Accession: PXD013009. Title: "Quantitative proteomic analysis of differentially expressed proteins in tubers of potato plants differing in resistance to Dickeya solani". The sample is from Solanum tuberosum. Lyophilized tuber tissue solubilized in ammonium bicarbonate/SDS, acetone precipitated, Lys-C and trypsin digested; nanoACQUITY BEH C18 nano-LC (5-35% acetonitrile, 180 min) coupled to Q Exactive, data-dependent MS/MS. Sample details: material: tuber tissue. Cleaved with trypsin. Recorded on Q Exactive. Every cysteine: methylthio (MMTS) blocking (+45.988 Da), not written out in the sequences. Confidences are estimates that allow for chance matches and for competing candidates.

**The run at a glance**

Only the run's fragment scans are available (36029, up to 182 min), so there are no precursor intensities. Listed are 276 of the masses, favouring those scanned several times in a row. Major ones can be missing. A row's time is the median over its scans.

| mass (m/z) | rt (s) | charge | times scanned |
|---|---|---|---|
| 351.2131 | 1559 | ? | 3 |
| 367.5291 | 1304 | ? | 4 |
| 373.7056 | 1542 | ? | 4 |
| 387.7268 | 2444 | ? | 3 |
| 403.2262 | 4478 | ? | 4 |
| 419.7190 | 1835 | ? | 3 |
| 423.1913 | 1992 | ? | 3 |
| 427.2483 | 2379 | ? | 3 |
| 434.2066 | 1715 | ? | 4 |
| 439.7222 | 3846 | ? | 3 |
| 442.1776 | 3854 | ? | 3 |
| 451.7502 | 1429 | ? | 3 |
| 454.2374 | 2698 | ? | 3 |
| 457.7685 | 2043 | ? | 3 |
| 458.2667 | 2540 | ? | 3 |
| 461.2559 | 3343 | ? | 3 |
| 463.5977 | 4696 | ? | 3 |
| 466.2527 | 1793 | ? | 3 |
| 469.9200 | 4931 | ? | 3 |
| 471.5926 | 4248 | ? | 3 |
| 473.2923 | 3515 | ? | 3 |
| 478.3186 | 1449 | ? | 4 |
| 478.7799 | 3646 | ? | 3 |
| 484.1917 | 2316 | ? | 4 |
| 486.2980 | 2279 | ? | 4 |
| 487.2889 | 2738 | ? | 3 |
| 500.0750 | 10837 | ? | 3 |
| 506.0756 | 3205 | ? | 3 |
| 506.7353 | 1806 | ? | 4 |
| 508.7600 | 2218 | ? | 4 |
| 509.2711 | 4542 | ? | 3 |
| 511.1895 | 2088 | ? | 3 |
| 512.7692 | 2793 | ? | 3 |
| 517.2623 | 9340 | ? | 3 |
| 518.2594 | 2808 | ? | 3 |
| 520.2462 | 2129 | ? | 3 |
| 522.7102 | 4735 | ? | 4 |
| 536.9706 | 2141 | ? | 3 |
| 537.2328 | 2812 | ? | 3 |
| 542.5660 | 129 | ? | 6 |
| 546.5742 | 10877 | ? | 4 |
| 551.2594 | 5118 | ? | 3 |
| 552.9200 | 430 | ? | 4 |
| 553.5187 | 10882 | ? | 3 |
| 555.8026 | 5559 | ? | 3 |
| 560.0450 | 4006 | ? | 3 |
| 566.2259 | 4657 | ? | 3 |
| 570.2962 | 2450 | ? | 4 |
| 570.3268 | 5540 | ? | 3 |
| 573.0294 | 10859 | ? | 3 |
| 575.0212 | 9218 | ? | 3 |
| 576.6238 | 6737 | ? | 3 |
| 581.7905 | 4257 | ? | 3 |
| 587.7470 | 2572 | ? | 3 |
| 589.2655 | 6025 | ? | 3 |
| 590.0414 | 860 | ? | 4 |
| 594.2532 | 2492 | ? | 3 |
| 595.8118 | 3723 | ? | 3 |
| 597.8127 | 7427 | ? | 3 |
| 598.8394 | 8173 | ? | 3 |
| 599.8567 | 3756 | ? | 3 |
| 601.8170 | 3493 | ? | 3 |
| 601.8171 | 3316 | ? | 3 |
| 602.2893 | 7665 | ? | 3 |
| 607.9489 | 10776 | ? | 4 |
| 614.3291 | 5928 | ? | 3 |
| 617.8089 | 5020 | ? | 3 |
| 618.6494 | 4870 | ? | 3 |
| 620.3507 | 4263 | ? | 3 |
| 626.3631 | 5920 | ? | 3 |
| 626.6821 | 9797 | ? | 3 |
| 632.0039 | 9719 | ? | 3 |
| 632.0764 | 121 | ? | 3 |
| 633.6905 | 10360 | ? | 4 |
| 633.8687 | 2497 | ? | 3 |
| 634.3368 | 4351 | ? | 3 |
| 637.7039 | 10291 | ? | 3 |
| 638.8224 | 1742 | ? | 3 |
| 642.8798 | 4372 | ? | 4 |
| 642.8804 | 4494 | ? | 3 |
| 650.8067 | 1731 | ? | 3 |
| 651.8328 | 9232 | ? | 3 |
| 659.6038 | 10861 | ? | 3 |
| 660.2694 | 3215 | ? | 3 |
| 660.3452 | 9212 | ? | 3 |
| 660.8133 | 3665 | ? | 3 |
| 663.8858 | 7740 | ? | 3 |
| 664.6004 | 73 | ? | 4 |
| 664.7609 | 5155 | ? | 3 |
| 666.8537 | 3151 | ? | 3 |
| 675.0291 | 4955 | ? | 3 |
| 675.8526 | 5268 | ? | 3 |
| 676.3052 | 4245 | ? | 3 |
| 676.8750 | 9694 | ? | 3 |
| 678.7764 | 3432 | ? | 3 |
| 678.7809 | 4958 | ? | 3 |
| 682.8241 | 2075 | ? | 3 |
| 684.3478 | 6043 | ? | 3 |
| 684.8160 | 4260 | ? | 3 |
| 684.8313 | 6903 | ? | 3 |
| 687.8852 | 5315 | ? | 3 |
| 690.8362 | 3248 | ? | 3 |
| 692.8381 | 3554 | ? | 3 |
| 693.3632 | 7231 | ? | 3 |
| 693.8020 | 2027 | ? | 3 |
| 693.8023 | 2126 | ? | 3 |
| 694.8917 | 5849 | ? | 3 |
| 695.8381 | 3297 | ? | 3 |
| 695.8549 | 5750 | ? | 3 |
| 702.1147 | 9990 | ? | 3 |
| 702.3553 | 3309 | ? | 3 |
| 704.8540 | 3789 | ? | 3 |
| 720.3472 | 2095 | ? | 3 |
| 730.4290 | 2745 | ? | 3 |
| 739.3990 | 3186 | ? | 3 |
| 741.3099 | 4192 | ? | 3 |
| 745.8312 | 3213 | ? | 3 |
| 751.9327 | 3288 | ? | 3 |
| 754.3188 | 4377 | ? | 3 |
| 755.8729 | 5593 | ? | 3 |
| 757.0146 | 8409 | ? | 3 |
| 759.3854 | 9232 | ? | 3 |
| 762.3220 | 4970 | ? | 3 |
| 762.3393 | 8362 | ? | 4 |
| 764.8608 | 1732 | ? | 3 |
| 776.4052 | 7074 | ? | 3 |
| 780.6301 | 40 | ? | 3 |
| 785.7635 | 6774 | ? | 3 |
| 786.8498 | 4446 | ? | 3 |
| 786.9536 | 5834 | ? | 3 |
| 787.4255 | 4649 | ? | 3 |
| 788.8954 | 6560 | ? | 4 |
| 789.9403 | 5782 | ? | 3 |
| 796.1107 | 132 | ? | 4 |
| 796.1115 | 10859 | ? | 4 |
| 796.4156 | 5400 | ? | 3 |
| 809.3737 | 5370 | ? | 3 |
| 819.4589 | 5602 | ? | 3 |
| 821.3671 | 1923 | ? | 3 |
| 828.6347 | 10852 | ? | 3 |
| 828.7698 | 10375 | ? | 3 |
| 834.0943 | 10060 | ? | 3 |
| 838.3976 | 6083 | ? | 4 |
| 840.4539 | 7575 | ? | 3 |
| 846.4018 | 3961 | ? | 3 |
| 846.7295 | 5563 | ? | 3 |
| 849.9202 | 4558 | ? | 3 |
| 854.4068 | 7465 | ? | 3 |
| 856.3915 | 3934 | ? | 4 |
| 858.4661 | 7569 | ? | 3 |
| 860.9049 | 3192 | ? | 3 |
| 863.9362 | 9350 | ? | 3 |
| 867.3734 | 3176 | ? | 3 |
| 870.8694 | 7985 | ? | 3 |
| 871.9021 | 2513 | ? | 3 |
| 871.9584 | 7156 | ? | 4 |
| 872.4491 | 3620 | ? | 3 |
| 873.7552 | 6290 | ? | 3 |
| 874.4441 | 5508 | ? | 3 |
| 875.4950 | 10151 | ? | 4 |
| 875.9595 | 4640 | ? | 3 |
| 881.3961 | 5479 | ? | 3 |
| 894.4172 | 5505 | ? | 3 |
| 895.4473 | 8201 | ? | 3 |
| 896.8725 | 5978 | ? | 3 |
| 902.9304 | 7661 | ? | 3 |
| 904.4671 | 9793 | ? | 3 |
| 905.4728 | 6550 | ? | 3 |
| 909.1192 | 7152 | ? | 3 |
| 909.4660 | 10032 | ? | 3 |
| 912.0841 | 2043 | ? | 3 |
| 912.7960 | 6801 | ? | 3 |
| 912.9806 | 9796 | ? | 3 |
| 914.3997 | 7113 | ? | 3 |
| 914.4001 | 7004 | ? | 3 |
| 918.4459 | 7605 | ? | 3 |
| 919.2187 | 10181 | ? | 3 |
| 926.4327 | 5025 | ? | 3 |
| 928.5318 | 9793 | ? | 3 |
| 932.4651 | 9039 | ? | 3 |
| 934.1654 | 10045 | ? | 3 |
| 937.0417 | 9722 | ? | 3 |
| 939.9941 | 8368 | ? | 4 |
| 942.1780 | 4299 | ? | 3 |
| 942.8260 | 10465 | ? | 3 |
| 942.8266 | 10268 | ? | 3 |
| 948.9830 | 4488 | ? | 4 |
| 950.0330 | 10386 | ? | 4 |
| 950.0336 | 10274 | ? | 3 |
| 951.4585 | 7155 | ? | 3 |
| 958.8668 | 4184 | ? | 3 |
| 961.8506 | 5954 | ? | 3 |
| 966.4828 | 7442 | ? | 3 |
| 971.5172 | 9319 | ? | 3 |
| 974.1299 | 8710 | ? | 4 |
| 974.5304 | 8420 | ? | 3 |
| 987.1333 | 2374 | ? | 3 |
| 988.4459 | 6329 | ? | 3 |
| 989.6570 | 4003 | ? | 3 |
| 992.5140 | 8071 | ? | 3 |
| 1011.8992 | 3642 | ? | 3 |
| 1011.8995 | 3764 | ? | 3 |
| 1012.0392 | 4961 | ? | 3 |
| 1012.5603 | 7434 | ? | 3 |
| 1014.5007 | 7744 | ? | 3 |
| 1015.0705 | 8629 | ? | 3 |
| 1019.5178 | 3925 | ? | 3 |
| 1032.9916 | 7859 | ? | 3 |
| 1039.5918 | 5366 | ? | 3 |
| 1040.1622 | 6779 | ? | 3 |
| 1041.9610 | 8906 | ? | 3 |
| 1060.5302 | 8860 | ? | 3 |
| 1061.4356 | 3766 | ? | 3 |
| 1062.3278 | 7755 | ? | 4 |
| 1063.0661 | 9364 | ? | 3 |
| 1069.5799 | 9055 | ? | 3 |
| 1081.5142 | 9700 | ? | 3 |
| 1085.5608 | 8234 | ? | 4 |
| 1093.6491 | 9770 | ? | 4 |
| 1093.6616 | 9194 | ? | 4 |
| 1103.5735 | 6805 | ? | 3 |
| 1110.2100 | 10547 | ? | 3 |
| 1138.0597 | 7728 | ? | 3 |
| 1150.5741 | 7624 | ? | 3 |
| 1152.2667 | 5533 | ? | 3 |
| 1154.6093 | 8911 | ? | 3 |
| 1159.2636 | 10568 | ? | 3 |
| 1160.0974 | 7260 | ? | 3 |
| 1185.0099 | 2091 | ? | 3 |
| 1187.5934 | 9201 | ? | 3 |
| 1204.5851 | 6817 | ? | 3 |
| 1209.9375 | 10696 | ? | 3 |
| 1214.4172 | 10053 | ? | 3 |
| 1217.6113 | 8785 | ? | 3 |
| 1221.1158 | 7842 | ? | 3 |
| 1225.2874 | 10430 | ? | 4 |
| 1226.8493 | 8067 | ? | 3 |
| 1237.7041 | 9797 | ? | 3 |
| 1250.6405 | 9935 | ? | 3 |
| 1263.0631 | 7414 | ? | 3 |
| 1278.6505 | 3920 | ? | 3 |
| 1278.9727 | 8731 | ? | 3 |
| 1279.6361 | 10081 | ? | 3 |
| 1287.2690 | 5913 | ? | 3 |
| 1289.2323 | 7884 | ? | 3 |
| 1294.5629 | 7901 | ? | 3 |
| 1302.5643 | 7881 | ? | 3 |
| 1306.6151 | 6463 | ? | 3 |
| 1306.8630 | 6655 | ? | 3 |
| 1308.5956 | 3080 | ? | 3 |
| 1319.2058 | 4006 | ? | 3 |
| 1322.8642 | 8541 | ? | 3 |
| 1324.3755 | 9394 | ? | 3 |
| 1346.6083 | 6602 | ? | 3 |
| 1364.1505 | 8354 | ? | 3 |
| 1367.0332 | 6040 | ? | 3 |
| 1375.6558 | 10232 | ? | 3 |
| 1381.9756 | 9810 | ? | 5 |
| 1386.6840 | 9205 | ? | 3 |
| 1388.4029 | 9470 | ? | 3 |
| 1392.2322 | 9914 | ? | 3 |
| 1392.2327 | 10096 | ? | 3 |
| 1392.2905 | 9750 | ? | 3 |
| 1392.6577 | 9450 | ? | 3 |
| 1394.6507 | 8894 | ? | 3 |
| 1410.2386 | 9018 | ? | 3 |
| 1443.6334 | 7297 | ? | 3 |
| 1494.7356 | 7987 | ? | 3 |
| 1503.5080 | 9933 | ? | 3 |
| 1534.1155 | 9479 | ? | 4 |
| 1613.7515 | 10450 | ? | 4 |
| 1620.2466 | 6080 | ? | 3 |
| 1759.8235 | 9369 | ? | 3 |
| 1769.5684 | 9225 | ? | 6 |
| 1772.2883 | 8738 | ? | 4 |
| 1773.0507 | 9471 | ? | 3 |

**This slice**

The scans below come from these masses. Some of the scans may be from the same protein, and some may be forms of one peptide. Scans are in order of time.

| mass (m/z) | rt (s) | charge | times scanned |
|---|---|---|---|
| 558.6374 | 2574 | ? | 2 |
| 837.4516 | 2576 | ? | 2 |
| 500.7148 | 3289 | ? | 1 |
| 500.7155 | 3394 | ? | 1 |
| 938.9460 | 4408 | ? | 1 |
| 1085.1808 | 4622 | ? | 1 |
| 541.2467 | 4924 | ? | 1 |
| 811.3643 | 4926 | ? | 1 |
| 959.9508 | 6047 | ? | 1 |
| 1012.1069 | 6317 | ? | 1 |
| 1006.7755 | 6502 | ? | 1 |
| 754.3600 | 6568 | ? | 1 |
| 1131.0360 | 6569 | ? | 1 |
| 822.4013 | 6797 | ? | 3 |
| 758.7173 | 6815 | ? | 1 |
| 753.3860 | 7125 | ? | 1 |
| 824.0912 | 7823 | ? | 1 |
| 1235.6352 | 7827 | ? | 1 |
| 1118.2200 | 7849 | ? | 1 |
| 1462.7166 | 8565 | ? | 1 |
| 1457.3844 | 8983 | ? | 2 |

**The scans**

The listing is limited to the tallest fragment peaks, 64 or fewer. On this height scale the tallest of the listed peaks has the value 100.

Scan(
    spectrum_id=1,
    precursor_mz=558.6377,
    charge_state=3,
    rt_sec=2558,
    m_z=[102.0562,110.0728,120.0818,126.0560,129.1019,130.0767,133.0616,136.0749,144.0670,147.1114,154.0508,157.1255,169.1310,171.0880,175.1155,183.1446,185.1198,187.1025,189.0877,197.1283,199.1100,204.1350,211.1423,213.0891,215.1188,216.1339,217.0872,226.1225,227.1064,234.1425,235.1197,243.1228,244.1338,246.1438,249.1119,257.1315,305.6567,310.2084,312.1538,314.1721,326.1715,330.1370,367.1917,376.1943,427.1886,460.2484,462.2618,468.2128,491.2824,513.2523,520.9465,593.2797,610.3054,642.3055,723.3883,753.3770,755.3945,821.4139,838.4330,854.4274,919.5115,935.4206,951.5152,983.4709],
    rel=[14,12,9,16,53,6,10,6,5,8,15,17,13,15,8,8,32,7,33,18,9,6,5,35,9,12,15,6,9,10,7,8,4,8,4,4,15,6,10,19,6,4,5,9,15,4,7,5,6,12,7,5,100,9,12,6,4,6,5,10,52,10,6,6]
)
Interpreted peaks:
- y_3 +NSR, 376.1943
- y_4 +H, 513.2523
- y_4++, 257.1315
- y_5 +P, 610.3054
- y_5++, 305.6567
- y_6 +I, 723.3883
- y_8 +PV, 919.5115
- y_14+++, 520.9465
- b_2 +IP, 211.1423
- b_3 +D, 326.1715
- b_7, 755.3945
- b_9 +PV, 951.5152
- y_5-NH3, 593.2797
- internal PDV, 312.1538
- internal PDVDSK, 642.3055
- immonium H, 110.0728
Candidate: IPDVDSKPVIPHNSR
Match probability: 99%

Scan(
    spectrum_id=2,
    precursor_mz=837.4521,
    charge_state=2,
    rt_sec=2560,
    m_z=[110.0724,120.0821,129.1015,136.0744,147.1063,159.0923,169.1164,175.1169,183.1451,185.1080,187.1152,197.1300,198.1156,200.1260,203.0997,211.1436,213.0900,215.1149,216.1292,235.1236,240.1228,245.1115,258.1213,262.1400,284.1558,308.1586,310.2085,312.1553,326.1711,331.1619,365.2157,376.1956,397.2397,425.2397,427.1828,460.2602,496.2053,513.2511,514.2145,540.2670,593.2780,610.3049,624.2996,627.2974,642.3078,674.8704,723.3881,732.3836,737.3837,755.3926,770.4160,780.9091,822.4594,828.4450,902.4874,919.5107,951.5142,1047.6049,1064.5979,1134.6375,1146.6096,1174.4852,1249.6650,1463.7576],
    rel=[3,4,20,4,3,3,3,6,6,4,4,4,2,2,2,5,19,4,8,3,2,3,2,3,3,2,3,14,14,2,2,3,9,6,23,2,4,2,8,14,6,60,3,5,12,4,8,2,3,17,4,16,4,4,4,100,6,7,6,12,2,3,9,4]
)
The same neutral mass as scan 1, in a different charge state and at about the same time. Recurring here: scan 1's b_3, b_7, b_9, y_3, y_4, y_5, y_6 and y_8.
Interpreted peaks:
- y_1 +R, 175.1169
- y_3 +NS, 376.1956
- y_4 +H, 513.2511
- y_5 +P, 610.3049
- y_6 +I, 723.3881
- y_7 +V, 822.4594
- y_8 +P, 919.5107
- y_8++, 460.2602
- y_9 +K, 1047.6049
- y_10 +S, 1134.6375
- y_11 +D, 1249.6650
- y_12++ +V, 674.8704
- y_13 +D, 1463.7576
- y_13++, 732.3836
- y_14++ +P, 780.9091
- b_2 +IP, 211.1436
- b_3 +D, 326.1711
- b_4 +V, 425.2397
- b_5 +D, 540.2670
- b_6 +S, 627.2974
- b_7 +K, 755.3926
- b_9 +PV, 951.5142
- b_10 +I, 1064.5979
- y_5-NH3, 593.2780
- y_8-NH3, 902.4874
- b_3-H2O, 308.1586
- b_7-H2O, 737.3837
- precursor-H2O++, 828.4450
- internal PV, 197.1300
- internal PDV, 312.1553
- internal DSK, 331.1619
- internal PDVD, 427.1828
- internal PDVDS, 514.2145
- internal PDVDSK, 642.3078
- immonium H, 110.0724
Candidate: IPDVDSKPVIPHNSR
Match probability: 99%

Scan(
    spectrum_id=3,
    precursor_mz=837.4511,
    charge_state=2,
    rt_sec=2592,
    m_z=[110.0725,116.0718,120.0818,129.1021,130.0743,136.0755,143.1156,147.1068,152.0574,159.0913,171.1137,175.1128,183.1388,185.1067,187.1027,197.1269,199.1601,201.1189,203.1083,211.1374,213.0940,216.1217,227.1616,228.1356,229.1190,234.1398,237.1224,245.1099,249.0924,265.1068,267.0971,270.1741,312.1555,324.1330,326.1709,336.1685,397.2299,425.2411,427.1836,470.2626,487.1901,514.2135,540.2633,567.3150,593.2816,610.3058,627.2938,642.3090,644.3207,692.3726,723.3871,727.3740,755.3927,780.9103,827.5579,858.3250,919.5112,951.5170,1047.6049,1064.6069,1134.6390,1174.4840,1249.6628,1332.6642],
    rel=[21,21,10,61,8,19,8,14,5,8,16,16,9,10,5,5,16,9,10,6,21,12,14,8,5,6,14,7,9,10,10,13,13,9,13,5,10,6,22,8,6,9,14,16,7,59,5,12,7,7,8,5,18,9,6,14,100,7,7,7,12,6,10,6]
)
Same precursor as scan 2. Shared peaks include scan 2's b_10, y_5, y_6, y_8, y_9, y_10, y_11 and y_14++.
Interpreted peaks:
- y_5, 610.3058
- y_6 +I, 723.3871
- y_8 +PV, 919.5112
- y_9 +K, 1047.6049
- y_10 +S, 1134.6390
- y_11 +D, 1249.6628
- y_14++ +PDV, 780.9103
- b_3 +IPD, 326.1709
- b_4 +V, 425.2411
- b_5 +D, 540.2633
- b_6 +S, 627.2938
- b_7 +K, 755.3927
- b_9 +PV, 951.5170
- b_10 +I, 1064.6069
- y_5-NH3, 593.2816
- internal PDV, 312.1555
- internal PDVD, 427.1836
- internal PDVDS, 514.2135
- internal PDVDSK, 642.3090
- immonium H, 110.0725
Candidate: IPDVDSKPVIPHNSR
Match probability: 99%

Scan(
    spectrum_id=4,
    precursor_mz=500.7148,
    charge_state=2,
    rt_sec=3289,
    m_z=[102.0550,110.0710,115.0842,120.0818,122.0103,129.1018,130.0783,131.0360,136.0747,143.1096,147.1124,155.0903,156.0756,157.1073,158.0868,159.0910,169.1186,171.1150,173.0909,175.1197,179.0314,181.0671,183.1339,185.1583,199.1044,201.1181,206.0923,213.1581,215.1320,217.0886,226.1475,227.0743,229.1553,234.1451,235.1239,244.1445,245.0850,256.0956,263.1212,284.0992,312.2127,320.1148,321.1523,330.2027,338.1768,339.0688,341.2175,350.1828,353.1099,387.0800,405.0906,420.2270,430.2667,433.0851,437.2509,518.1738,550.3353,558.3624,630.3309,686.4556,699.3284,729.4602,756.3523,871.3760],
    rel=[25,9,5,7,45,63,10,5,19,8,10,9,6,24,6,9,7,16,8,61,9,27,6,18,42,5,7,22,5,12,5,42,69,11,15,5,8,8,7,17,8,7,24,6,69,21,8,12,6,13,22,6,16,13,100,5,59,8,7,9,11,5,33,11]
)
Interpreted peaks:
- y_1 +R, 175.1197
- y_2 +Y, 338.1768
- y_3 +V, 437.2509
- y_4 +I, 550.3353
- y_5 +C, 699.3284
- y_6 +G, 756.3523
- y_7 +D, 871.3760
- y_1-H2O, 157.1073
- y_2-NH3, 321.1523
- y_3-NH3, 420.2270
- b_4-H2O, 433.0851
- a_1, 102.0550
- immonium Y, 136.0747
Candidate: EDGCIVYR
Match probability: 99%

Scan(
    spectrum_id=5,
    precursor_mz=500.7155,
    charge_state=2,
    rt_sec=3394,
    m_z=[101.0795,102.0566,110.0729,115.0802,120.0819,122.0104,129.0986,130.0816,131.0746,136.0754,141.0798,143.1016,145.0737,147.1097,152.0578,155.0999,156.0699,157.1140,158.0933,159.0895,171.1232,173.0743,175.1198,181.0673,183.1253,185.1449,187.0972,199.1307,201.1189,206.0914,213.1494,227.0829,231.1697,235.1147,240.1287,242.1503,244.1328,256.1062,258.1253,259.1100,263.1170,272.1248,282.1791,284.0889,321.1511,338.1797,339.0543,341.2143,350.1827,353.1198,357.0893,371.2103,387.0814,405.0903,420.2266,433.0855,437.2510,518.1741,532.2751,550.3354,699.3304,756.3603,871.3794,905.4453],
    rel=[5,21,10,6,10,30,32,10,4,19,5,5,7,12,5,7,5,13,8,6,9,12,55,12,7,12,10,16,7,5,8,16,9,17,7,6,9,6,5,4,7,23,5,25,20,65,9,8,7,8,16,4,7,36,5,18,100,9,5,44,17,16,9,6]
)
The same precursor as scan 4, but 2 min later. The peaks in common include that scan's y_1, y_2, y_3, y_4, y_5, y_6 and y_7.
Interpreted peaks:
- y_1 +R, 175.1198
- y_2 +Y, 338.1797
- y_3 +V, 437.2510
- y_4 +I, 550.3354
- y_5 +C, 699.3304
- y_6 +G, 756.3603
- y_7 +D, 871.3794
- y_1-NH3, 158.0933
- y_2-NH3, 321.1511
- y_3-NH3, 420.2266
- b_3-H2O, 284.0889
- b_4-H2O, 433.0855
- a_1, 102.0566
- immonium Y, 136.0754
Candidate: EDGCIVYR
Match probability: 99%

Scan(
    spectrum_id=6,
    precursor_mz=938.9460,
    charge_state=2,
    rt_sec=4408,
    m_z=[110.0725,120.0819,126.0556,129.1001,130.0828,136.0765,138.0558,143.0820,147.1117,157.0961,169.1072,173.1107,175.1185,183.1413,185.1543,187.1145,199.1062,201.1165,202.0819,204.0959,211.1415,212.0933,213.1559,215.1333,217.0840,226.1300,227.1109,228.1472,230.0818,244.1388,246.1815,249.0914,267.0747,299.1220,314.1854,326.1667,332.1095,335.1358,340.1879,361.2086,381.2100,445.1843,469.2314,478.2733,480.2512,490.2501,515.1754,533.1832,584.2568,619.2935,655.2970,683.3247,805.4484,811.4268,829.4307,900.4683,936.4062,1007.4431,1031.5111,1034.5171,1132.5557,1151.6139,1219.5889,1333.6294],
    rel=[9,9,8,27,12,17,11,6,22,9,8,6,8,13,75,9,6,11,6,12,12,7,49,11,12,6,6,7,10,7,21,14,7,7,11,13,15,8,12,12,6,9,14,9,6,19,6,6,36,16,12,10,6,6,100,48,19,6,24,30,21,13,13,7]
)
Interpreted peaks:
- y_1 +K, 147.1117
- y_2 +V, 246.1815
- y_3 +D, 361.2086
- y_4 +E, 490.2501
- y_5 +E, 619.2935
- y_7 +PL, 829.4307
- y_8 +A, 900.4683
- y_9 +M, 1031.5111
- y_10 +T, 1132.5557
- y_11 +S, 1219.5889
- y_12 +N, 1333.6294
- y_7-H2O, 811.4268
- internal TDD, 332.1095
- internal PLE, 340.1879
- internal PLEE, 469.2314
- internal PLEED, 584.2568
- internal PLEEDV, 683.3247
Candidate: VLTDDNSTMAPLEEDVK
Match probability: 99%

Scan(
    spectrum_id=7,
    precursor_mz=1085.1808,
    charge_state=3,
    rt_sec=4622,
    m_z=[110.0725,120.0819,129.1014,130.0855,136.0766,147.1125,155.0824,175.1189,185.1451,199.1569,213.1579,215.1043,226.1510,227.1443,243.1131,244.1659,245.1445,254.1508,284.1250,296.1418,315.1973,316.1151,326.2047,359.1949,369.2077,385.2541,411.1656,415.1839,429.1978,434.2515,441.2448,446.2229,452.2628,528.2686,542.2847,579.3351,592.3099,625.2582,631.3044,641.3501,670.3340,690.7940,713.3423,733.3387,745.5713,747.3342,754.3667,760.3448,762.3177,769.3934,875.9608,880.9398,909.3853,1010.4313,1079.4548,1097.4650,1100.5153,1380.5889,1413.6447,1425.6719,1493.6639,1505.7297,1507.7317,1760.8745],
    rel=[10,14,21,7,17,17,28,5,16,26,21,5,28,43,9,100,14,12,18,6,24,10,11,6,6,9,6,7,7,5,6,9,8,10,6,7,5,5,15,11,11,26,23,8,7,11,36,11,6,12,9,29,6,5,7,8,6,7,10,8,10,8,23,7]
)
Interpreted peaks:
- y_1 +K, 147.1125
- y_5, 592.3099
- y_13, 1507.7317
- y_13++, 754.3667
- y_16 +PGV, 1760.8745
- y_16++, 880.9398
- b_4, 411.1656
- b_6 +VD, 625.2582
- b_7 +H, 762.3177
- b_8 +F, 909.3853
- b_9 +T, 1010.4313
- b_10 +S, 1097.4650
- b_13 +PEG, 1380.5889
- b_13++, 690.7940
- b_14 +I, 1493.6639
- b_14++, 747.3342
- y_1-H2O, 129.1014
- y_1-NH3, 130.0855
- b_10-H2O, 1079.4548
- internal PGV, 254.1508
- internal PEG, 284.1250
- internal TSPE, 415.1839
- immonium H, 110.0725
- immonium F, 120.0819
Candidate: TGHDVDHFTSPEGIPGVPETNFNGRPNSFK
Match probability: 90%

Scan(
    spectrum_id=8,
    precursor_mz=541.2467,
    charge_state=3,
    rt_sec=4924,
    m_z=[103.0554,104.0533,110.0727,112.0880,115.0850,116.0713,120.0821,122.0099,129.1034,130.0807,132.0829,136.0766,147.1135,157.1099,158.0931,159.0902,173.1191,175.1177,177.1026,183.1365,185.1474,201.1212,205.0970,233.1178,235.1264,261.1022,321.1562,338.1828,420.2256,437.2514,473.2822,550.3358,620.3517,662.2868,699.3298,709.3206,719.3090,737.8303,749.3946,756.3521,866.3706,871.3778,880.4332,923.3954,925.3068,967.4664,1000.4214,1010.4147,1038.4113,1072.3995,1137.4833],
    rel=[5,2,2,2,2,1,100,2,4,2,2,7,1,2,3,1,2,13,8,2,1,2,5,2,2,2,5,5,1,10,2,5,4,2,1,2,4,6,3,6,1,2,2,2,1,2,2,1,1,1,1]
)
Against scan 5, this peptide measures about 621.30 Da heavier. Shared peaks include that scan's y_1, y_2, y_3, y_4, y_5, y_6 and y_7.
Interpreted peaks:
- y_1 +R, 175.1177
- y_2 +Y, 338.1828
- y_3 +V, 437.2514
- y_4 +I, 550.3358
- y_5 +C, 699.3298
- y_6 +G, 756.3521
- y_7 +D, 871.3778
- y_8 +E, 1000.4214
- y_11++ +FNR, 709.3206
- y_12++ +G, 737.8303
- b_2 +FG, 205.0970
- b_7, 866.3706
- b_8 +G, 923.3954
- b_9 +C, 1072.3995
- y_1-H2O, 157.1099
- y_1-NH3, 158.0931
- y_2-NH3, 321.1562
- y_3-NH3, 420.2256
- a_2, 177.1026
- immonium R-NH3, 112.0880
- immonium F, 120.0821
- immonium Y, 136.0766
Candidate: FGFNREDGCIVYR
Match probability: 99%

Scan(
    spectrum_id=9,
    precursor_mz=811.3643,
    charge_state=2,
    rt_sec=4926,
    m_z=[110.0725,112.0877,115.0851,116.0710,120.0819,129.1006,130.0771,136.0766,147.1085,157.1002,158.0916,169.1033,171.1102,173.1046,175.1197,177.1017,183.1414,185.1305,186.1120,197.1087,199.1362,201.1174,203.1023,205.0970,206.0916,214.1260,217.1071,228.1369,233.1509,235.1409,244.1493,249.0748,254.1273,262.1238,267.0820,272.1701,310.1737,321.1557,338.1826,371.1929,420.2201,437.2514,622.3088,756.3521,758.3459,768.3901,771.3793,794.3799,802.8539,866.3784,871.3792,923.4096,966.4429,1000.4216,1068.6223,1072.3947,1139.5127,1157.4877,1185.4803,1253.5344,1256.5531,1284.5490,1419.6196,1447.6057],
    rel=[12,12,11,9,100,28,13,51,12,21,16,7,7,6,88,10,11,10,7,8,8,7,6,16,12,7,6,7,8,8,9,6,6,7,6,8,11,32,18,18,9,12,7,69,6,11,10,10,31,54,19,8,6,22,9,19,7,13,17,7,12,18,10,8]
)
Same neutral mass as scan 8, at another charge and at about the same time. Shared peaks include that scan's b_7, b_9, y_1, y_2, y_3, y_6, y_7 and y_8.
Interpreted peaks:
- y_1 +R, 175.1197
- y_2 +Y, 338.1826
- y_3 +V, 437.2514
- y_6 +GCI, 756.3521
- y_7 +D, 871.3792
- y_8 +E, 1000.4216
- b_2 +FG, 205.0970
- b_5 +FNR, 622.3088
- b_7 +ED, 866.3784
- b_9 +GC, 1072.3947
- b_10 +I, 1185.4803
- b_11 +V, 1284.5490
- b_12 +Y, 1447.6057
- y_1-NH3, 158.0916
- y_2-NH3, 321.1557
- y_3-NH3, 420.2201
- y_10-NH3, 1253.5344
- a_2, 177.1017
- a_10, 1157.4877
- a_11, 1256.5531
- a_12, 1419.6196
- precursor-NH3++, 802.8539
- immonium R-NH3, 112.0877
- immonium F, 120.0819
- immonium Y, 136.0766
Candidate: FGFNREDGCIVYR
Match probability: 99%

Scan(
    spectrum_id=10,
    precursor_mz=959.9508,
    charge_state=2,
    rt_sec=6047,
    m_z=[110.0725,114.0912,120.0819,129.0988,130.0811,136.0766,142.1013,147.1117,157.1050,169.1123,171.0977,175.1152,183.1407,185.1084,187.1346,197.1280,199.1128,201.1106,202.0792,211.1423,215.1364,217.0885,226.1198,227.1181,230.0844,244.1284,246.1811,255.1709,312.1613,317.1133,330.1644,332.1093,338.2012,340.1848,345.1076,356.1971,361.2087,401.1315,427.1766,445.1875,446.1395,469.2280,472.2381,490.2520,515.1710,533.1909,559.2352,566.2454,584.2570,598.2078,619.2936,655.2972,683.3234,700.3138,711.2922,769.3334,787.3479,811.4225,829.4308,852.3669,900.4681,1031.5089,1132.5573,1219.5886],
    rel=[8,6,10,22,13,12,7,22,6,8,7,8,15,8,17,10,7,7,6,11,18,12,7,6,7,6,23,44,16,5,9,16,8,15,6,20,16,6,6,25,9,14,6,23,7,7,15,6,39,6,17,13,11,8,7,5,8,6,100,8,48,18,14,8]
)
Against scan 6, the neutral mass is about 42.01 Da heavier. Shared peaks include that scan's y_3, y_4, y_5, y_7, y_8, y_9, y_10 and y_11.
Interpreted peaks:
- y_1 +K, 147.1117
- y_2 +V, 246.1811
- y_3 +D, 361.2087
- y_4 +E, 490.2520
- y_5 +E, 619.2936
- y_7 +PL, 829.4308
- y_8 +A, 900.4681
- y_9 +M, 1031.5089
- y_10 +T, 1132.5573
- y_11 +S, 1219.5886
- b_2 +[Acetyl]-VL, 255.1709
- b_6, 700.3138
- b_7 +S, 787.3479
- y_4-H2O, 472.2381
- y_7-H2O, 811.4225
- b_7-H2O, 769.3334
- a_1, 114.0912
- internal PL, 211.1423
- internal LTD, 330.1644
- internal TDD, 332.1093
- internal PLE, 340.1848
- internal PLEE, 469.2280
- internal PLEED, 584.2570
- internal PLEEDV, 683.3234
Candidate: [Acetyl]-VLTDDNSTMAPLEEDVK
Match probability: 99%

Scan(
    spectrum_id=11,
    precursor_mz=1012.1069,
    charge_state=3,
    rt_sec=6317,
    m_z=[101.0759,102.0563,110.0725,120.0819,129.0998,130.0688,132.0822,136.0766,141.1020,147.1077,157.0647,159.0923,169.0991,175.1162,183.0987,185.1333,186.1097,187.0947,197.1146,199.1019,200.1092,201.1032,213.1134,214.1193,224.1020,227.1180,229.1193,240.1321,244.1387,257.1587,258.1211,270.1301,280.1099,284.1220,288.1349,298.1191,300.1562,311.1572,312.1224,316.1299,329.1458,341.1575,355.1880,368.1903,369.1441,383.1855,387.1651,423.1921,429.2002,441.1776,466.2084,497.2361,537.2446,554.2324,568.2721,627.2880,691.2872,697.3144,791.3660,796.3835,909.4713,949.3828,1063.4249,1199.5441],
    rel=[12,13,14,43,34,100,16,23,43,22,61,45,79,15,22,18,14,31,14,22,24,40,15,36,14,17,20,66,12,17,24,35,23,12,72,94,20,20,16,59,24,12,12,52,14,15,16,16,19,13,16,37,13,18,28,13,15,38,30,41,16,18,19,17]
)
Interpreted peaks:
- y_3 +M[Oxidation]EK, 423.1921
- y_4 +M, 554.2324
- y_5 +H, 691.2872
- y_8 +GSN, 949.3828
- y_9 +N, 1063.4249
- b_2 +EW, 316.1299
- b_3 +A, 387.1651
- y_2-NH3++, 130.0688
- y_5-CH4SO, 627.2880
- b_2-H2O, 298.1191
- b_4-H2O, 466.2084
- b_5-H2O, 537.2446
- a_1, 102.0563
- a_2, 288.1349
- internal APA, 240.1321
- internal AEV, 300.1562
- internal AQE, 329.1458
- internal PAAQ, 368.1903
- internal EAEV, 429.2002
- internal PAAQE, 497.2361
- internal PAAQEA, 568.2721
- immonium H, 110.0725
- immonium F, 120.0819
- immonium W, 159.0923
Candidate: EWAPAAQEAEVIGDFNGWNGSNHMM[Oxidation]EK
Match probability: 75%
Next best: EWAPAAQEAEVIGDFNGWNGSNHM[Oxidation]MEK (15%)

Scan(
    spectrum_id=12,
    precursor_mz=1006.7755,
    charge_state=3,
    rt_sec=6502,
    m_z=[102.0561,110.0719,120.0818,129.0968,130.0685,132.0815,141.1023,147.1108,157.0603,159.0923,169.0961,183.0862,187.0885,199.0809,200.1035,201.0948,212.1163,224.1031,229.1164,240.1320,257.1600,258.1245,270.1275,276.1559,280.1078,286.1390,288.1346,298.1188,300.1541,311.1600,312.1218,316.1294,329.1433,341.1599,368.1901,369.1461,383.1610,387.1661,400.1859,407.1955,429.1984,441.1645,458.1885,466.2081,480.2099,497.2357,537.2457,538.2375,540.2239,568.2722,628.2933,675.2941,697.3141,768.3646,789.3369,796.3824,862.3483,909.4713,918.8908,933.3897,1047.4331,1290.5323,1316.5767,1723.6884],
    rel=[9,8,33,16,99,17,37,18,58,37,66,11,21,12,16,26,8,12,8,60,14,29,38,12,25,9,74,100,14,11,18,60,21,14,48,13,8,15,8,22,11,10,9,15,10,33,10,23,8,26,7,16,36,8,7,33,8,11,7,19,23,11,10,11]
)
Interpreted peaks:
- y_1 +K, 147.1108
- y_2 +E, 276.1559
- y_3 +M, 407.1955
- y_4 +M, 538.2375
- y_5 +H, 675.2941
- y_6 +N, 789.3369
- y_8 +GS, 933.3897
- y_9 +N, 1047.4331
- y_11 +GW, 1290.5323
- y_15, 1723.6884
- y_15++, 862.3483
- y_16++ +I, 918.8908
- y_24++, 1316.5767
- b_2 +EW, 316.1294
- b_3 +A, 387.1661
- y_2-NH3++, 130.0685
- y_5-H2O++, 329.1433
- y_8-H2O++, 458.1885
- b_2-H2O, 298.1188
- b_4-H2O, 466.2081
- b_5-H2O, 537.2457
- a_1, 102.0561
- a_2, 288.1346
- internal AP-CO, 141.1023
- internal AP, 169.0961
- internal AQ, 200.1035
- internal EV, 229.1164
- internal APA, 240.1320
- internal WA, 258.1245
- internal IGD, 286.1390
- internal AEV, 300.1541
- internal PAAQ, 368.1901
- internal EAEV, 429.1984
- internal PAAQE, 497.2357
- internal PAAQEA, 568.2722
- immonium H, 110.0719
- immonium F, 120.0818
- immonium W, 159.0923
Candidate: EWAPAAQEAEVIGDFNGWNGSNHMMEK
Match probability: 99%

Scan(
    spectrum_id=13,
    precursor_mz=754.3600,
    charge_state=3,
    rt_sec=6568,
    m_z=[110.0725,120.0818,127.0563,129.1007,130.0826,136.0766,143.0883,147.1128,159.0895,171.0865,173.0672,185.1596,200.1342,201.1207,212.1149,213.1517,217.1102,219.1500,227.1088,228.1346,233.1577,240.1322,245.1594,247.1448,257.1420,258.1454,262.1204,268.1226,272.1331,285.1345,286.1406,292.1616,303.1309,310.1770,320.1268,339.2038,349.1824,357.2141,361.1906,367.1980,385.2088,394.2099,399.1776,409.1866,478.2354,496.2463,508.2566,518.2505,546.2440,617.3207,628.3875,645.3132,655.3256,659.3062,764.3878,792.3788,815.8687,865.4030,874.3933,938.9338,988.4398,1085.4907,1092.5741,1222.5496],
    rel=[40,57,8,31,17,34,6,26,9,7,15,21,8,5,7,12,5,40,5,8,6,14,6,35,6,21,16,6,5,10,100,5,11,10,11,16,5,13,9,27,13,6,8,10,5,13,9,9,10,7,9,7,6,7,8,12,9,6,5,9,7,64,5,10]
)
Interpreted peaks:
- y_1 +K, 147.1128
- y_2 +Y, 310.1770
- y_3 +G, 367.1980
- y_5 +YE, 659.3062
- y_7 +NT, 874.3933
- y_8 +N, 988.4398
- y_9 +P, 1085.4907
- y_10 +H, 1222.5496
- y_13++ +FNF, 815.8687
- y_14++ +V, 865.4030
- y_15++ +F, 938.9338
- b_3 +GDL, 286.1406
- b_4 +V, 385.2088
- y_1-H2O, 129.1007
- y_4-H2O, 478.2354
- a_3, 258.1454
- a_4, 357.2141
- internal VF-CO, 219.1500
- internal VF, 247.1448
- internal FH-CO, 257.1420
- internal FN, 262.1204
- internal FH, 285.1345
- internal FVF, 394.2099
- internal NFH, 399.1776
- internal FNF, 409.1866
- internal FVFN, 508.2566
- internal FNFH, 546.2440
- immonium H, 110.0725
- immonium F, 120.0818
- immonium Y, 136.0766
Candidate: GDLVFVFNFHPNNTYEGYK
Match probability: 99%

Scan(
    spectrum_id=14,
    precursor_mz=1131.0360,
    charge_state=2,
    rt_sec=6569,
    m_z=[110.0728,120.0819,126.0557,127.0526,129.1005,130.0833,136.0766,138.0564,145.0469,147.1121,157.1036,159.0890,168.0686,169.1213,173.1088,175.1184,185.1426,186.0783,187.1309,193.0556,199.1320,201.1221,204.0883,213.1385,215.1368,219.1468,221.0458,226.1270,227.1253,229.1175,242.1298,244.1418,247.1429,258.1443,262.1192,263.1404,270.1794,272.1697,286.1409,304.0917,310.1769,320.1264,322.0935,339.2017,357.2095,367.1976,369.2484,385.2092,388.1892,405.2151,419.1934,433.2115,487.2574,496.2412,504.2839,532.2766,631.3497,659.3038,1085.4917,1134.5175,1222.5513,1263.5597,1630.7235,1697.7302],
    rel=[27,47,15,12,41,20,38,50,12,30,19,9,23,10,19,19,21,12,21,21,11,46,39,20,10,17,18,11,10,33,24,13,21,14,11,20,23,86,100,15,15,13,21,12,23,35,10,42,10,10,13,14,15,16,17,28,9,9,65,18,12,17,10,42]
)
Same neutral mass as scan 13, at another charge and at about the same time. Recurring here: scan 13's b_3, b_4, y_1, y_2, y_3, y_5, y_9 and y_10.
Interpreted peaks:
- y_1 +K, 147.1121
- y_2 +Y, 310.1769
- y_3 +G, 367.1976
- y_4 +E, 496.2412
- y_5 +Y, 659.3038
- y_9, 1085.4917
- y_10 +H, 1222.5513
- y_13 +FNF, 1630.7235
- b_3 +GDL, 286.1409
- b_4 +V, 385.2092
- b_5 +F, 532.2766
- b_6 +V, 631.3497
- a_3, 258.1443
- a_5, 504.2839
- immonium H, 110.0728
- immonium F, 120.0819
- immonium Y, 136.0766
Candidate: GDLVFVFNFHPNNTYEGYK
Match probability: 99%

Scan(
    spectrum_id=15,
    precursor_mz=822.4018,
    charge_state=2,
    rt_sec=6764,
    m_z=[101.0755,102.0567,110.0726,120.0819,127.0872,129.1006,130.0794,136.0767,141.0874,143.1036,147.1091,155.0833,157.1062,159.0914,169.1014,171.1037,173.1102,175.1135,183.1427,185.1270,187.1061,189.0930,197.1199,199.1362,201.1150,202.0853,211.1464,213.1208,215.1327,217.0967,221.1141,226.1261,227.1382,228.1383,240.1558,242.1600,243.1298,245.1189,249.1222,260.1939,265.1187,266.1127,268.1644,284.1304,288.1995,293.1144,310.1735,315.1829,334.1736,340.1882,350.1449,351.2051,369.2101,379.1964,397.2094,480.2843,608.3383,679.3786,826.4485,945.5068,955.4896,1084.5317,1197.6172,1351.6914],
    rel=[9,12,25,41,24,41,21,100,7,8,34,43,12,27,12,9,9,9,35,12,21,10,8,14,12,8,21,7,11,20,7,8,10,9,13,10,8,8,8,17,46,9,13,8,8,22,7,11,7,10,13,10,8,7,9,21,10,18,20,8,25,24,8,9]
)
Interpreted peaks:
- y_2 +LK, 260.1939
- y_4 +GY, 480.2843
- y_5 +Q, 608.3383
- y_6 +A, 679.3786
- y_7 +F, 826.4485
- y_8 +E, 955.4896
- y_9 +E, 1084.5317
- y_10 +L, 1197.6172
- y_12 +GP, 1351.6914
- b_2 +YE, 293.1144
- a_2, 265.1187
- internal GPL, 268.1644
- internal PLE, 340.1882
- internal EGPL, 397.2094
- immonium E, 102.0567
- immonium F, 120.0819
- immonium Y, 136.0767
Candidate: YEGPLEEFAQGYLK
Match probability: 99%

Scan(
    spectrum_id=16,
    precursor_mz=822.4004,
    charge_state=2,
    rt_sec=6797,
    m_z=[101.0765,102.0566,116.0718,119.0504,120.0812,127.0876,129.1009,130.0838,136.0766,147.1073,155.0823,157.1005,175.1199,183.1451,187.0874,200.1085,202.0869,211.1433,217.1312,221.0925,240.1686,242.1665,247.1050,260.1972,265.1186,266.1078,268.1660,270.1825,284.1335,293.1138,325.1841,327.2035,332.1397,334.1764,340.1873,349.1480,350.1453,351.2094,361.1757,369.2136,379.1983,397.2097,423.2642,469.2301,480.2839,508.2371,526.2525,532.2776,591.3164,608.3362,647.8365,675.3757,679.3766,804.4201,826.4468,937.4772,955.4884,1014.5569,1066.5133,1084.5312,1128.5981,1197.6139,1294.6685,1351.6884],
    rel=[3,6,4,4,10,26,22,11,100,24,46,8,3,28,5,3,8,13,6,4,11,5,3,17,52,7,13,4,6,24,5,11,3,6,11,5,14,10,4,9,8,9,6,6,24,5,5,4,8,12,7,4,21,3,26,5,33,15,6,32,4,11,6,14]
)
The same precursor as scan 15. Shared peaks include scan 15's y_4, y_5, y_6, y_7, y_8, y_9, y_10 and y_12.
Interpreted peaks:
- y_2 +LK, 260.1972
- y_3 +Y, 423.2642
- y_4 +G, 480.2839
- y_5 +Q, 608.3362
- y_6 +A, 679.3766
- y_7 +F, 826.4468
- y_8 +E, 955.4884
- y_9 +E, 1084.5312
- y_10 +L, 1197.6139
- y_11 +P, 1294.6685
- y_11++, 647.8365
- y_12 +G, 1351.6884
- b_2 +YE, 293.1138
- y_1-H2O, 129.1009
- y_1-NH3, 130.0838
- y_5-NH3, 591.3164
- y_8-H2O, 937.4772
- y_9-H2O, 1066.5133
- a_2, 265.1186
- internal GP-CO, 127.0876
- internal GP, 155.0823
- internal PL, 211.1433
- internal GY, 221.0925
- internal GPL, 268.1660
- internal GYL, 334.1764
- internal PLE, 340.1873
- internal QGY, 349.1480
- internal EGPL, 397.2097
- internal PLEE, 469.2301
- immonium E, 102.0566
- immonium F, 120.0812
- immonium Y, 136.0766
Candidate: YEGPLEEFAQGYLK
Match probability: 99%

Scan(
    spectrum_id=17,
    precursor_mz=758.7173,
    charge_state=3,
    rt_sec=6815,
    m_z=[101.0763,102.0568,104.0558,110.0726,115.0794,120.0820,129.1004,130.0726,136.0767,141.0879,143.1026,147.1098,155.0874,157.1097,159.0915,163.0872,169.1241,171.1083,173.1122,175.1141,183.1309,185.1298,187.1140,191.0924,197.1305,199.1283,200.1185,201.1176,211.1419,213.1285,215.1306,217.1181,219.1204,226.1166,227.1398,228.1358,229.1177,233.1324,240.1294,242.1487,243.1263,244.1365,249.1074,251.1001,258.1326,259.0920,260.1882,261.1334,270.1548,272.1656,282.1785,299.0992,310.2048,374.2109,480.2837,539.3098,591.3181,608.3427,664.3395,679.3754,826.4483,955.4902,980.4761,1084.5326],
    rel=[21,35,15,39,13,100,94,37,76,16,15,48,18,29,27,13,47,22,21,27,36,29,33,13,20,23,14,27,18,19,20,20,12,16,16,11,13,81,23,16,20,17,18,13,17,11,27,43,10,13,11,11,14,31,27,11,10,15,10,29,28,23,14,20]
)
Relative to scan 15, the neutral mass is about 630.34 Da heavier. Recurring here: scan 15's y_4, y_5, y_6, y_7, y_8 and y_9.
Interpreted peaks:
- y_4, 480.2837
- y_5 +Q, 608.3427
- y_6 +A, 679.3754
- y_7 +F, 826.4483
- y_8 +E, 955.4902
- y_9 +E, 1084.5326
- b_3 +M[Oxidation]LI, 374.2109
- b_8, 980.4761
- y_5-NH3, 591.3181
- b_2-CH4SO, 197.1305
- a_2, 233.1324
- immonium F, 120.0820
- immonium Y, 136.0767
Candidate: M[Oxidation]LIEKYEGPLEEFAQGYLK
Match probability: 90%

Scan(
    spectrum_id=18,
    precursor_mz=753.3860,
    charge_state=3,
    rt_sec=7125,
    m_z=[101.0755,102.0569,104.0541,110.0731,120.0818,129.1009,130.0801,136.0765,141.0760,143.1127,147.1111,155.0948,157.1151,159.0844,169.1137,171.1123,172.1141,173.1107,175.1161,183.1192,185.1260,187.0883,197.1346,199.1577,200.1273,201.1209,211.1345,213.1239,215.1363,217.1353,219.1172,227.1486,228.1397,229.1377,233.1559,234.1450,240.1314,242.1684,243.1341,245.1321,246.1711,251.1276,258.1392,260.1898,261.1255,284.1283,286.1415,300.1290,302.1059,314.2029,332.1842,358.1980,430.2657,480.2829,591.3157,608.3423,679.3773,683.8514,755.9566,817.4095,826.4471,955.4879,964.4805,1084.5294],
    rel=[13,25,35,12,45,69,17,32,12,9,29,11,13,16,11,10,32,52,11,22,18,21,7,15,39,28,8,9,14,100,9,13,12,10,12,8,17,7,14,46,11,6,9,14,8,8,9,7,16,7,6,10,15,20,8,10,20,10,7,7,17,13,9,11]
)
Compared with scan 17, this peptide measures about 15.99 Da lighter. The peaks in common include that scan's y_4, y_5, y_6, y_7, y_8 and y_9. Moved by the same mass: scan 17's b_8 to 964.4805.
Interpreted peaks:
- y_1 +K, 147.1111
- y_4 +GYL, 480.2829
- y_5 +Q, 608.3423
- y_6 +A, 679.3773
- y_7 +F, 826.4471
- y_8 +E, 955.4879
- y_9 +E, 1084.5294
- b_2 +ML, 245.1321
- b_8, 964.4805
- y_1-H2O, 129.1009
- y_5-NH3, 591.3157
- a_2, 217.1353
- immonium M, 104.0541
- immonium F, 120.0818
- immonium Y, 136.0765
Candidate: MLIEKYEGPLEEFAQGYLK
Match probability: 99%

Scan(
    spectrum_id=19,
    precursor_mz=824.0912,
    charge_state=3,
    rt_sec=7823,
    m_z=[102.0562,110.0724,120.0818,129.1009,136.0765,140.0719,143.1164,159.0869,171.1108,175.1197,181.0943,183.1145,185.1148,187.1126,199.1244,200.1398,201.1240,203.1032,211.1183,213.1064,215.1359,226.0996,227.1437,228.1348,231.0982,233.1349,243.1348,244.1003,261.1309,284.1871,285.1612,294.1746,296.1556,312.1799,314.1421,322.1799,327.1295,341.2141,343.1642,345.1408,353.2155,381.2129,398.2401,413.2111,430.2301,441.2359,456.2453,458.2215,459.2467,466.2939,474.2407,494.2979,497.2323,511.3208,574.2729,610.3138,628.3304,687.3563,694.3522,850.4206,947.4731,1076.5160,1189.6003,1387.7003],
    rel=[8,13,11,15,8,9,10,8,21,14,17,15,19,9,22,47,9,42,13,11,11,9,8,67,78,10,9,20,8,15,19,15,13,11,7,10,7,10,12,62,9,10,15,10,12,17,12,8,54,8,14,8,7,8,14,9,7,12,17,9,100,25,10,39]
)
Interpreted peaks:
- y_1 +R, 175.1197
- y_3 +HF, 459.2467
- y_4 +D, 574.2729
- y_5 +L, 687.3563
- y_6 +Y, 850.4206
- y_7 +P, 947.4731
- y_7++, 474.2407
- y_8 +E, 1076.5160
- y_9 +L, 1189.6003
- y_11 +PT, 1387.7003
- y_11++, 694.3522
- b_2 +TE, 231.0982
- b_3 +N, 345.1408
- b_4 +I, 458.2215
- b_6 +GL, 628.3304
- y_3-H2O, 441.2359
- b_3-H2O, 327.1295
- b_5-H2O, 497.2323
- b_6-H2O, 610.3138
- a_2, 203.1032
- a_4, 430.2301
- internal IG-CO, 143.1164
- internal IG, 171.1108
- internal NI-CO, 200.1398
- internal NI, 228.1348
- internal LE, 243.1348
- internal NLD, 343.1642
- internal NIGL, 398.2401
- internal LNLD, 456.2453
- immonium E, 102.0562
- immonium H, 110.0724
- immonium F, 120.0818
- immonium Y, 136.0765
Candidate: TENIGLLNLDPTLEPYLDHFR
Match probability: 99%

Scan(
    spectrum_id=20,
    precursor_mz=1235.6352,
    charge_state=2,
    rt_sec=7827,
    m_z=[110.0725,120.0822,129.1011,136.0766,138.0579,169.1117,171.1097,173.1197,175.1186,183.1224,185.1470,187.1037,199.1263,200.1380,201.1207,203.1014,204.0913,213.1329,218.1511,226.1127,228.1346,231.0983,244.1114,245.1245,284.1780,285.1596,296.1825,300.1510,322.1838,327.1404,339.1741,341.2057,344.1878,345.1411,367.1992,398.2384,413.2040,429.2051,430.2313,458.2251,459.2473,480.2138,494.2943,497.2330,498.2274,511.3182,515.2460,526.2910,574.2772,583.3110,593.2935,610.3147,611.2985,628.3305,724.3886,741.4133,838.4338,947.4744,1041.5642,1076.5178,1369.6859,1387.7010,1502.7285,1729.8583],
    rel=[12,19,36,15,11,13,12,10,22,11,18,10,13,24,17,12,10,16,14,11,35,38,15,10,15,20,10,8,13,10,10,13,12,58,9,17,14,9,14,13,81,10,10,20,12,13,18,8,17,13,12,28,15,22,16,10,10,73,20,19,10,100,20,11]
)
The same neutral mass as scan 19, at another charge and at about the same time. The peaks in common include scan 19's b_4, b_6, y_1, y_3, y_4, y_7, y_8 and y_11.
Interpreted peaks:
- y_1 +R, 175.1186
- y_2 +F, 322.1838
- y_3 +H, 459.2473
- y_4 +D, 574.2772
- y_7 +PYL, 947.4744
- y_8 +E, 1076.5178
- y_11 +PTL, 1387.7010
- y_12 +D, 1502.7285
- y_14 +NL, 1729.8583
- b_2 +TE, 231.0983
- b_3 +N, 345.1411
- b_4 +I, 458.2251
- b_5 +G, 515.2460
- b_6 +L, 628.3305
- b_7 +L, 741.4133
- y_11-H2O, 1369.6859
- b_5-H2O, 497.2330
- b_6-H2O, 610.3147
- b_6-NH3, 611.2985
- b_7-NH3, 724.3886
- b_8-NH3, 838.4338
- a_2, 203.1014
- a_4, 430.2313
- internal NI-CO, 200.1380
- internal NI, 228.1346
- internal NIGL, 398.2384
- immonium H, 110.0725
- immonium F, 120.0822
- immonium Y, 136.0766
Candidate: TENIGLLNLDPTLEPYLDHFR
Match probability: 99%

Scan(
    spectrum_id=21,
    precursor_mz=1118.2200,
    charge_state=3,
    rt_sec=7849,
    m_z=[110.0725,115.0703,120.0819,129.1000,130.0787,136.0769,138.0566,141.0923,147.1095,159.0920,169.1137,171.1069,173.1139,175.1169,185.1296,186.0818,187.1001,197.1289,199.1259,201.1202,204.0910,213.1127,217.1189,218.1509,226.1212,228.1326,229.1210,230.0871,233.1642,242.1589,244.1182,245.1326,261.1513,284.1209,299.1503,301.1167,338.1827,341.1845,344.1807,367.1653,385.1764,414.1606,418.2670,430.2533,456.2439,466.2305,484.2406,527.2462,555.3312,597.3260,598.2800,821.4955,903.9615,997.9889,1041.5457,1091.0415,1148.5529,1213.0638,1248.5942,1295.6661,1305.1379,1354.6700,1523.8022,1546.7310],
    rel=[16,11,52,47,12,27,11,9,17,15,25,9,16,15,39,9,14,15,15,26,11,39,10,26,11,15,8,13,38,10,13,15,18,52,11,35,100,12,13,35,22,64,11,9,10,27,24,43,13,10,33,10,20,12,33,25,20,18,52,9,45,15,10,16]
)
Interpreted peaks:
- y_1 +R, 175.1169
- y_2 +Y, 338.1827
- y_17++, 903.9615
- y_19++ +GM, 997.9889
- y_21++ +VS, 1091.0415
- y_22++ +D, 1148.5529
- y_23++ +E, 1213.0638
- y_24++ +A, 1248.5942
- y_25++ +I, 1305.1379
- y_26++ +V, 1354.6700
- b_15, 1546.7310
- a_2, 233.1642
- internal GGI, 228.1326
- internal PDATV, 484.2406
- internal PVSEGG, 527.2462
- internal PDATVI, 597.3260
- immonium F, 120.0819
- immonium Y, 136.0769
Candidate: IFPDATVIAEDVSGMPGLSRPVSEGGIGFDYR
Match probability: 90%

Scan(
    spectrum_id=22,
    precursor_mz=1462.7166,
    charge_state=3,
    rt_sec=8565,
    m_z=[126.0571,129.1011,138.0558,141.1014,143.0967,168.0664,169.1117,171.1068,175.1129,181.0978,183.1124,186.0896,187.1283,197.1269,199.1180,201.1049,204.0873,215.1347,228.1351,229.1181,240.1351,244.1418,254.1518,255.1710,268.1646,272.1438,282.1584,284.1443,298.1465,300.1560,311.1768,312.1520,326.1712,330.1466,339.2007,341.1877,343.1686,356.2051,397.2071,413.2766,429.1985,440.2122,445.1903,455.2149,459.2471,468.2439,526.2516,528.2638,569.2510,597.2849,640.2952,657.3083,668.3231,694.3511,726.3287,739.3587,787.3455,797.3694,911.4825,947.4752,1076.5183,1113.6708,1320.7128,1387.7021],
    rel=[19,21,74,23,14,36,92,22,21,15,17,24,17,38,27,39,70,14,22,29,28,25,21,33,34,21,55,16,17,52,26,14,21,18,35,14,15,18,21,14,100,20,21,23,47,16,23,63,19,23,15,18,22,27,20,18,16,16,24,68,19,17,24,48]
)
Against scan 20, the neutral mass is about 1915.87 Da heavier. Shared peaks include scan 20's y_3, y_7, y_8 and y_11.
Interpreted peaks:
- y_3 +HFR, 459.2471
- y_7, 947.4752
- y_8 +E, 1076.5183
- y_11 +PTL, 1387.7021
- y_11++, 694.3511
- b_2 +[Acetyl]-VL, 255.1710
- b_7, 787.3455
Candidate: [Acetyl]-VLTDDNSTM[Oxidation]APLEEDVKTENIGLLNLDPTLEPYLDHFR
Match probability: 60%

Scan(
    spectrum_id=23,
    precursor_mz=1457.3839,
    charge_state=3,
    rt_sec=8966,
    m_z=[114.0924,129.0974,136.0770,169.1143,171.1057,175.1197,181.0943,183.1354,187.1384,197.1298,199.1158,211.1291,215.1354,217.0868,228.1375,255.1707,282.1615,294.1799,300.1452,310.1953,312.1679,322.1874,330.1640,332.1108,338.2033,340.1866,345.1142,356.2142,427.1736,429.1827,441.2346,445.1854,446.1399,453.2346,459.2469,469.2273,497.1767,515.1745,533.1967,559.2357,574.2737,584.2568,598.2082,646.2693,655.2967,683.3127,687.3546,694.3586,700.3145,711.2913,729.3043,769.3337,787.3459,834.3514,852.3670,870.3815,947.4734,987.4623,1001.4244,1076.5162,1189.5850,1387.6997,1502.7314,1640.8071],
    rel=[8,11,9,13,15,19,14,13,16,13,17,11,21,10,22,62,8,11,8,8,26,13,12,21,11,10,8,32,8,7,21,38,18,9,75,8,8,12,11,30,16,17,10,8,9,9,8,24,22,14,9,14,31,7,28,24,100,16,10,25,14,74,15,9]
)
Relative to scan 10, the neutral mass is about 2451.24 Da heavier. Shared peaks include that scan's b_2, b_6 and b_7.
Interpreted peaks:
- y_1 +R, 175.1197
- y_2 +F, 322.1874
- y_3 +H, 459.2469
- y_4 +D, 574.2737
- y_5 +L, 687.3546
- y_7 +PY, 947.4734
- y_8 +E, 1076.5162
- y_11 +PTL, 1387.6997
- y_11++, 694.3586
- y_12 +D, 1502.7314
- b_2 +[Acetyl]-VL, 255.1707
- b_3 +T, 356.2142
- b_6 +DDN, 700.3145
- b_7 +S, 787.3459
- y_3-H2O, 441.2346
- b_3-H2O, 338.2033
- b_4-H2O, 453.2346
- b_7-H2O, 769.3337
- b_8-H2O, 870.3815
- b_9-H2O, 1001.4244
- a_1, 114.0924
- internal LTD, 330.1640
- internal TDD, 332.1108
- internal PLE, 340.1866
- internal PLEE, 469.2273
- internal PLEED, 584.2568
- immonium Y, 136.0770
Candidate: [Acetyl]-VLTDDNSTMAPLEEDVKTENIGLLNLDPTLEPYLDHFR
Match probability: 90%

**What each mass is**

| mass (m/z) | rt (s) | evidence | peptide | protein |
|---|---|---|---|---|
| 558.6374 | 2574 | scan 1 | IPDVDSKPVIPHNSR | SBE1 |
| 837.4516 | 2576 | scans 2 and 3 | IPDVDSKPVIPHNSR | SBE1 |
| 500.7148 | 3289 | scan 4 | EDGCIVYR | SBE1 |
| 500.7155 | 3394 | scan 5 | EDGCIVYR | SBE1 |
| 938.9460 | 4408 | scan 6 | VLTDDNSTMAPLEEDVK | SBE1 |
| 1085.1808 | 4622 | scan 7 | TGHDVDHFTSPEGIPGVPETNFNGRPNSFK | a variant or close relative of SBE1 |
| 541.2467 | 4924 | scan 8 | FGFNREDGCIVYR | SBE1 |
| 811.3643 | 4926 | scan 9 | FGFNREDGCIVYR | SBE1 |
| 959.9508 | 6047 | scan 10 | [Acetyl]-VLTDDNSTMAPLEEDVK | SBE1 |
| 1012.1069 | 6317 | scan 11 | EWAPAAQEAEVIGDFNGWNGSNHMM[Oxidation]EK (site uncertain) | a variant or close relative of SBE1 |
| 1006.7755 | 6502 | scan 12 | EWAPAAQEAEVIGDFNGWNGSNHMMEK | a variant or close relative of SBE1 |
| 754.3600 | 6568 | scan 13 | GDLVFVFNFHPNNTYEGYK | a variant or close relative of SBE1 |
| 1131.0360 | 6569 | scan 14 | GDLVFVFNFHPNNTYEGYK | a variant or close relative of SBE1 |
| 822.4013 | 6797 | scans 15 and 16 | YEGPLEEFAQGYLK | SBE1 |
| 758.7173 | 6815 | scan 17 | M[Oxidation]LIEKYEGPLEEFAQGYLK | SBE1 |
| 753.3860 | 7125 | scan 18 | MLIEKYEGPLEEFAQGYLK | SBE1 |
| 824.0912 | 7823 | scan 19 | TENIGLLNLDPTLEPYLDHFR | SBE1 |
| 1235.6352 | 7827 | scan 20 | TENIGLLNLDPTLEPYLDHFR | SBE1 |
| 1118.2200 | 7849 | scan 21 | IFPDATVIAEDVSGMPGLSRPVSEGGIGFDYR | a variant or close relative of SBE1 |
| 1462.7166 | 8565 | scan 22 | [Acetyl]-VLTDDNSTM[Oxidation]APLEEDVKTENIGLLNLDPTLEPYLDHFR (uncertain) | SBE1, if the peptide is right |
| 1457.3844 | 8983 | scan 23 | [Acetyl]-VLTDDNSTMAPLEEDVKTENIGLLNLDPTLEPYLDHFR | SBE1 |

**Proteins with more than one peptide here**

- Scans 1, 2, 3, 4, 5, 6, 7, 8, 9, 10, 11, 12, 13, 14, 15, 16, 17, 18, 19, 20, 21 and 23: 12 peptides of 1,4-alpha-glucan-branching enzyme (SBE1, P30924) or of its close relatives. Scan 22 may belong here too.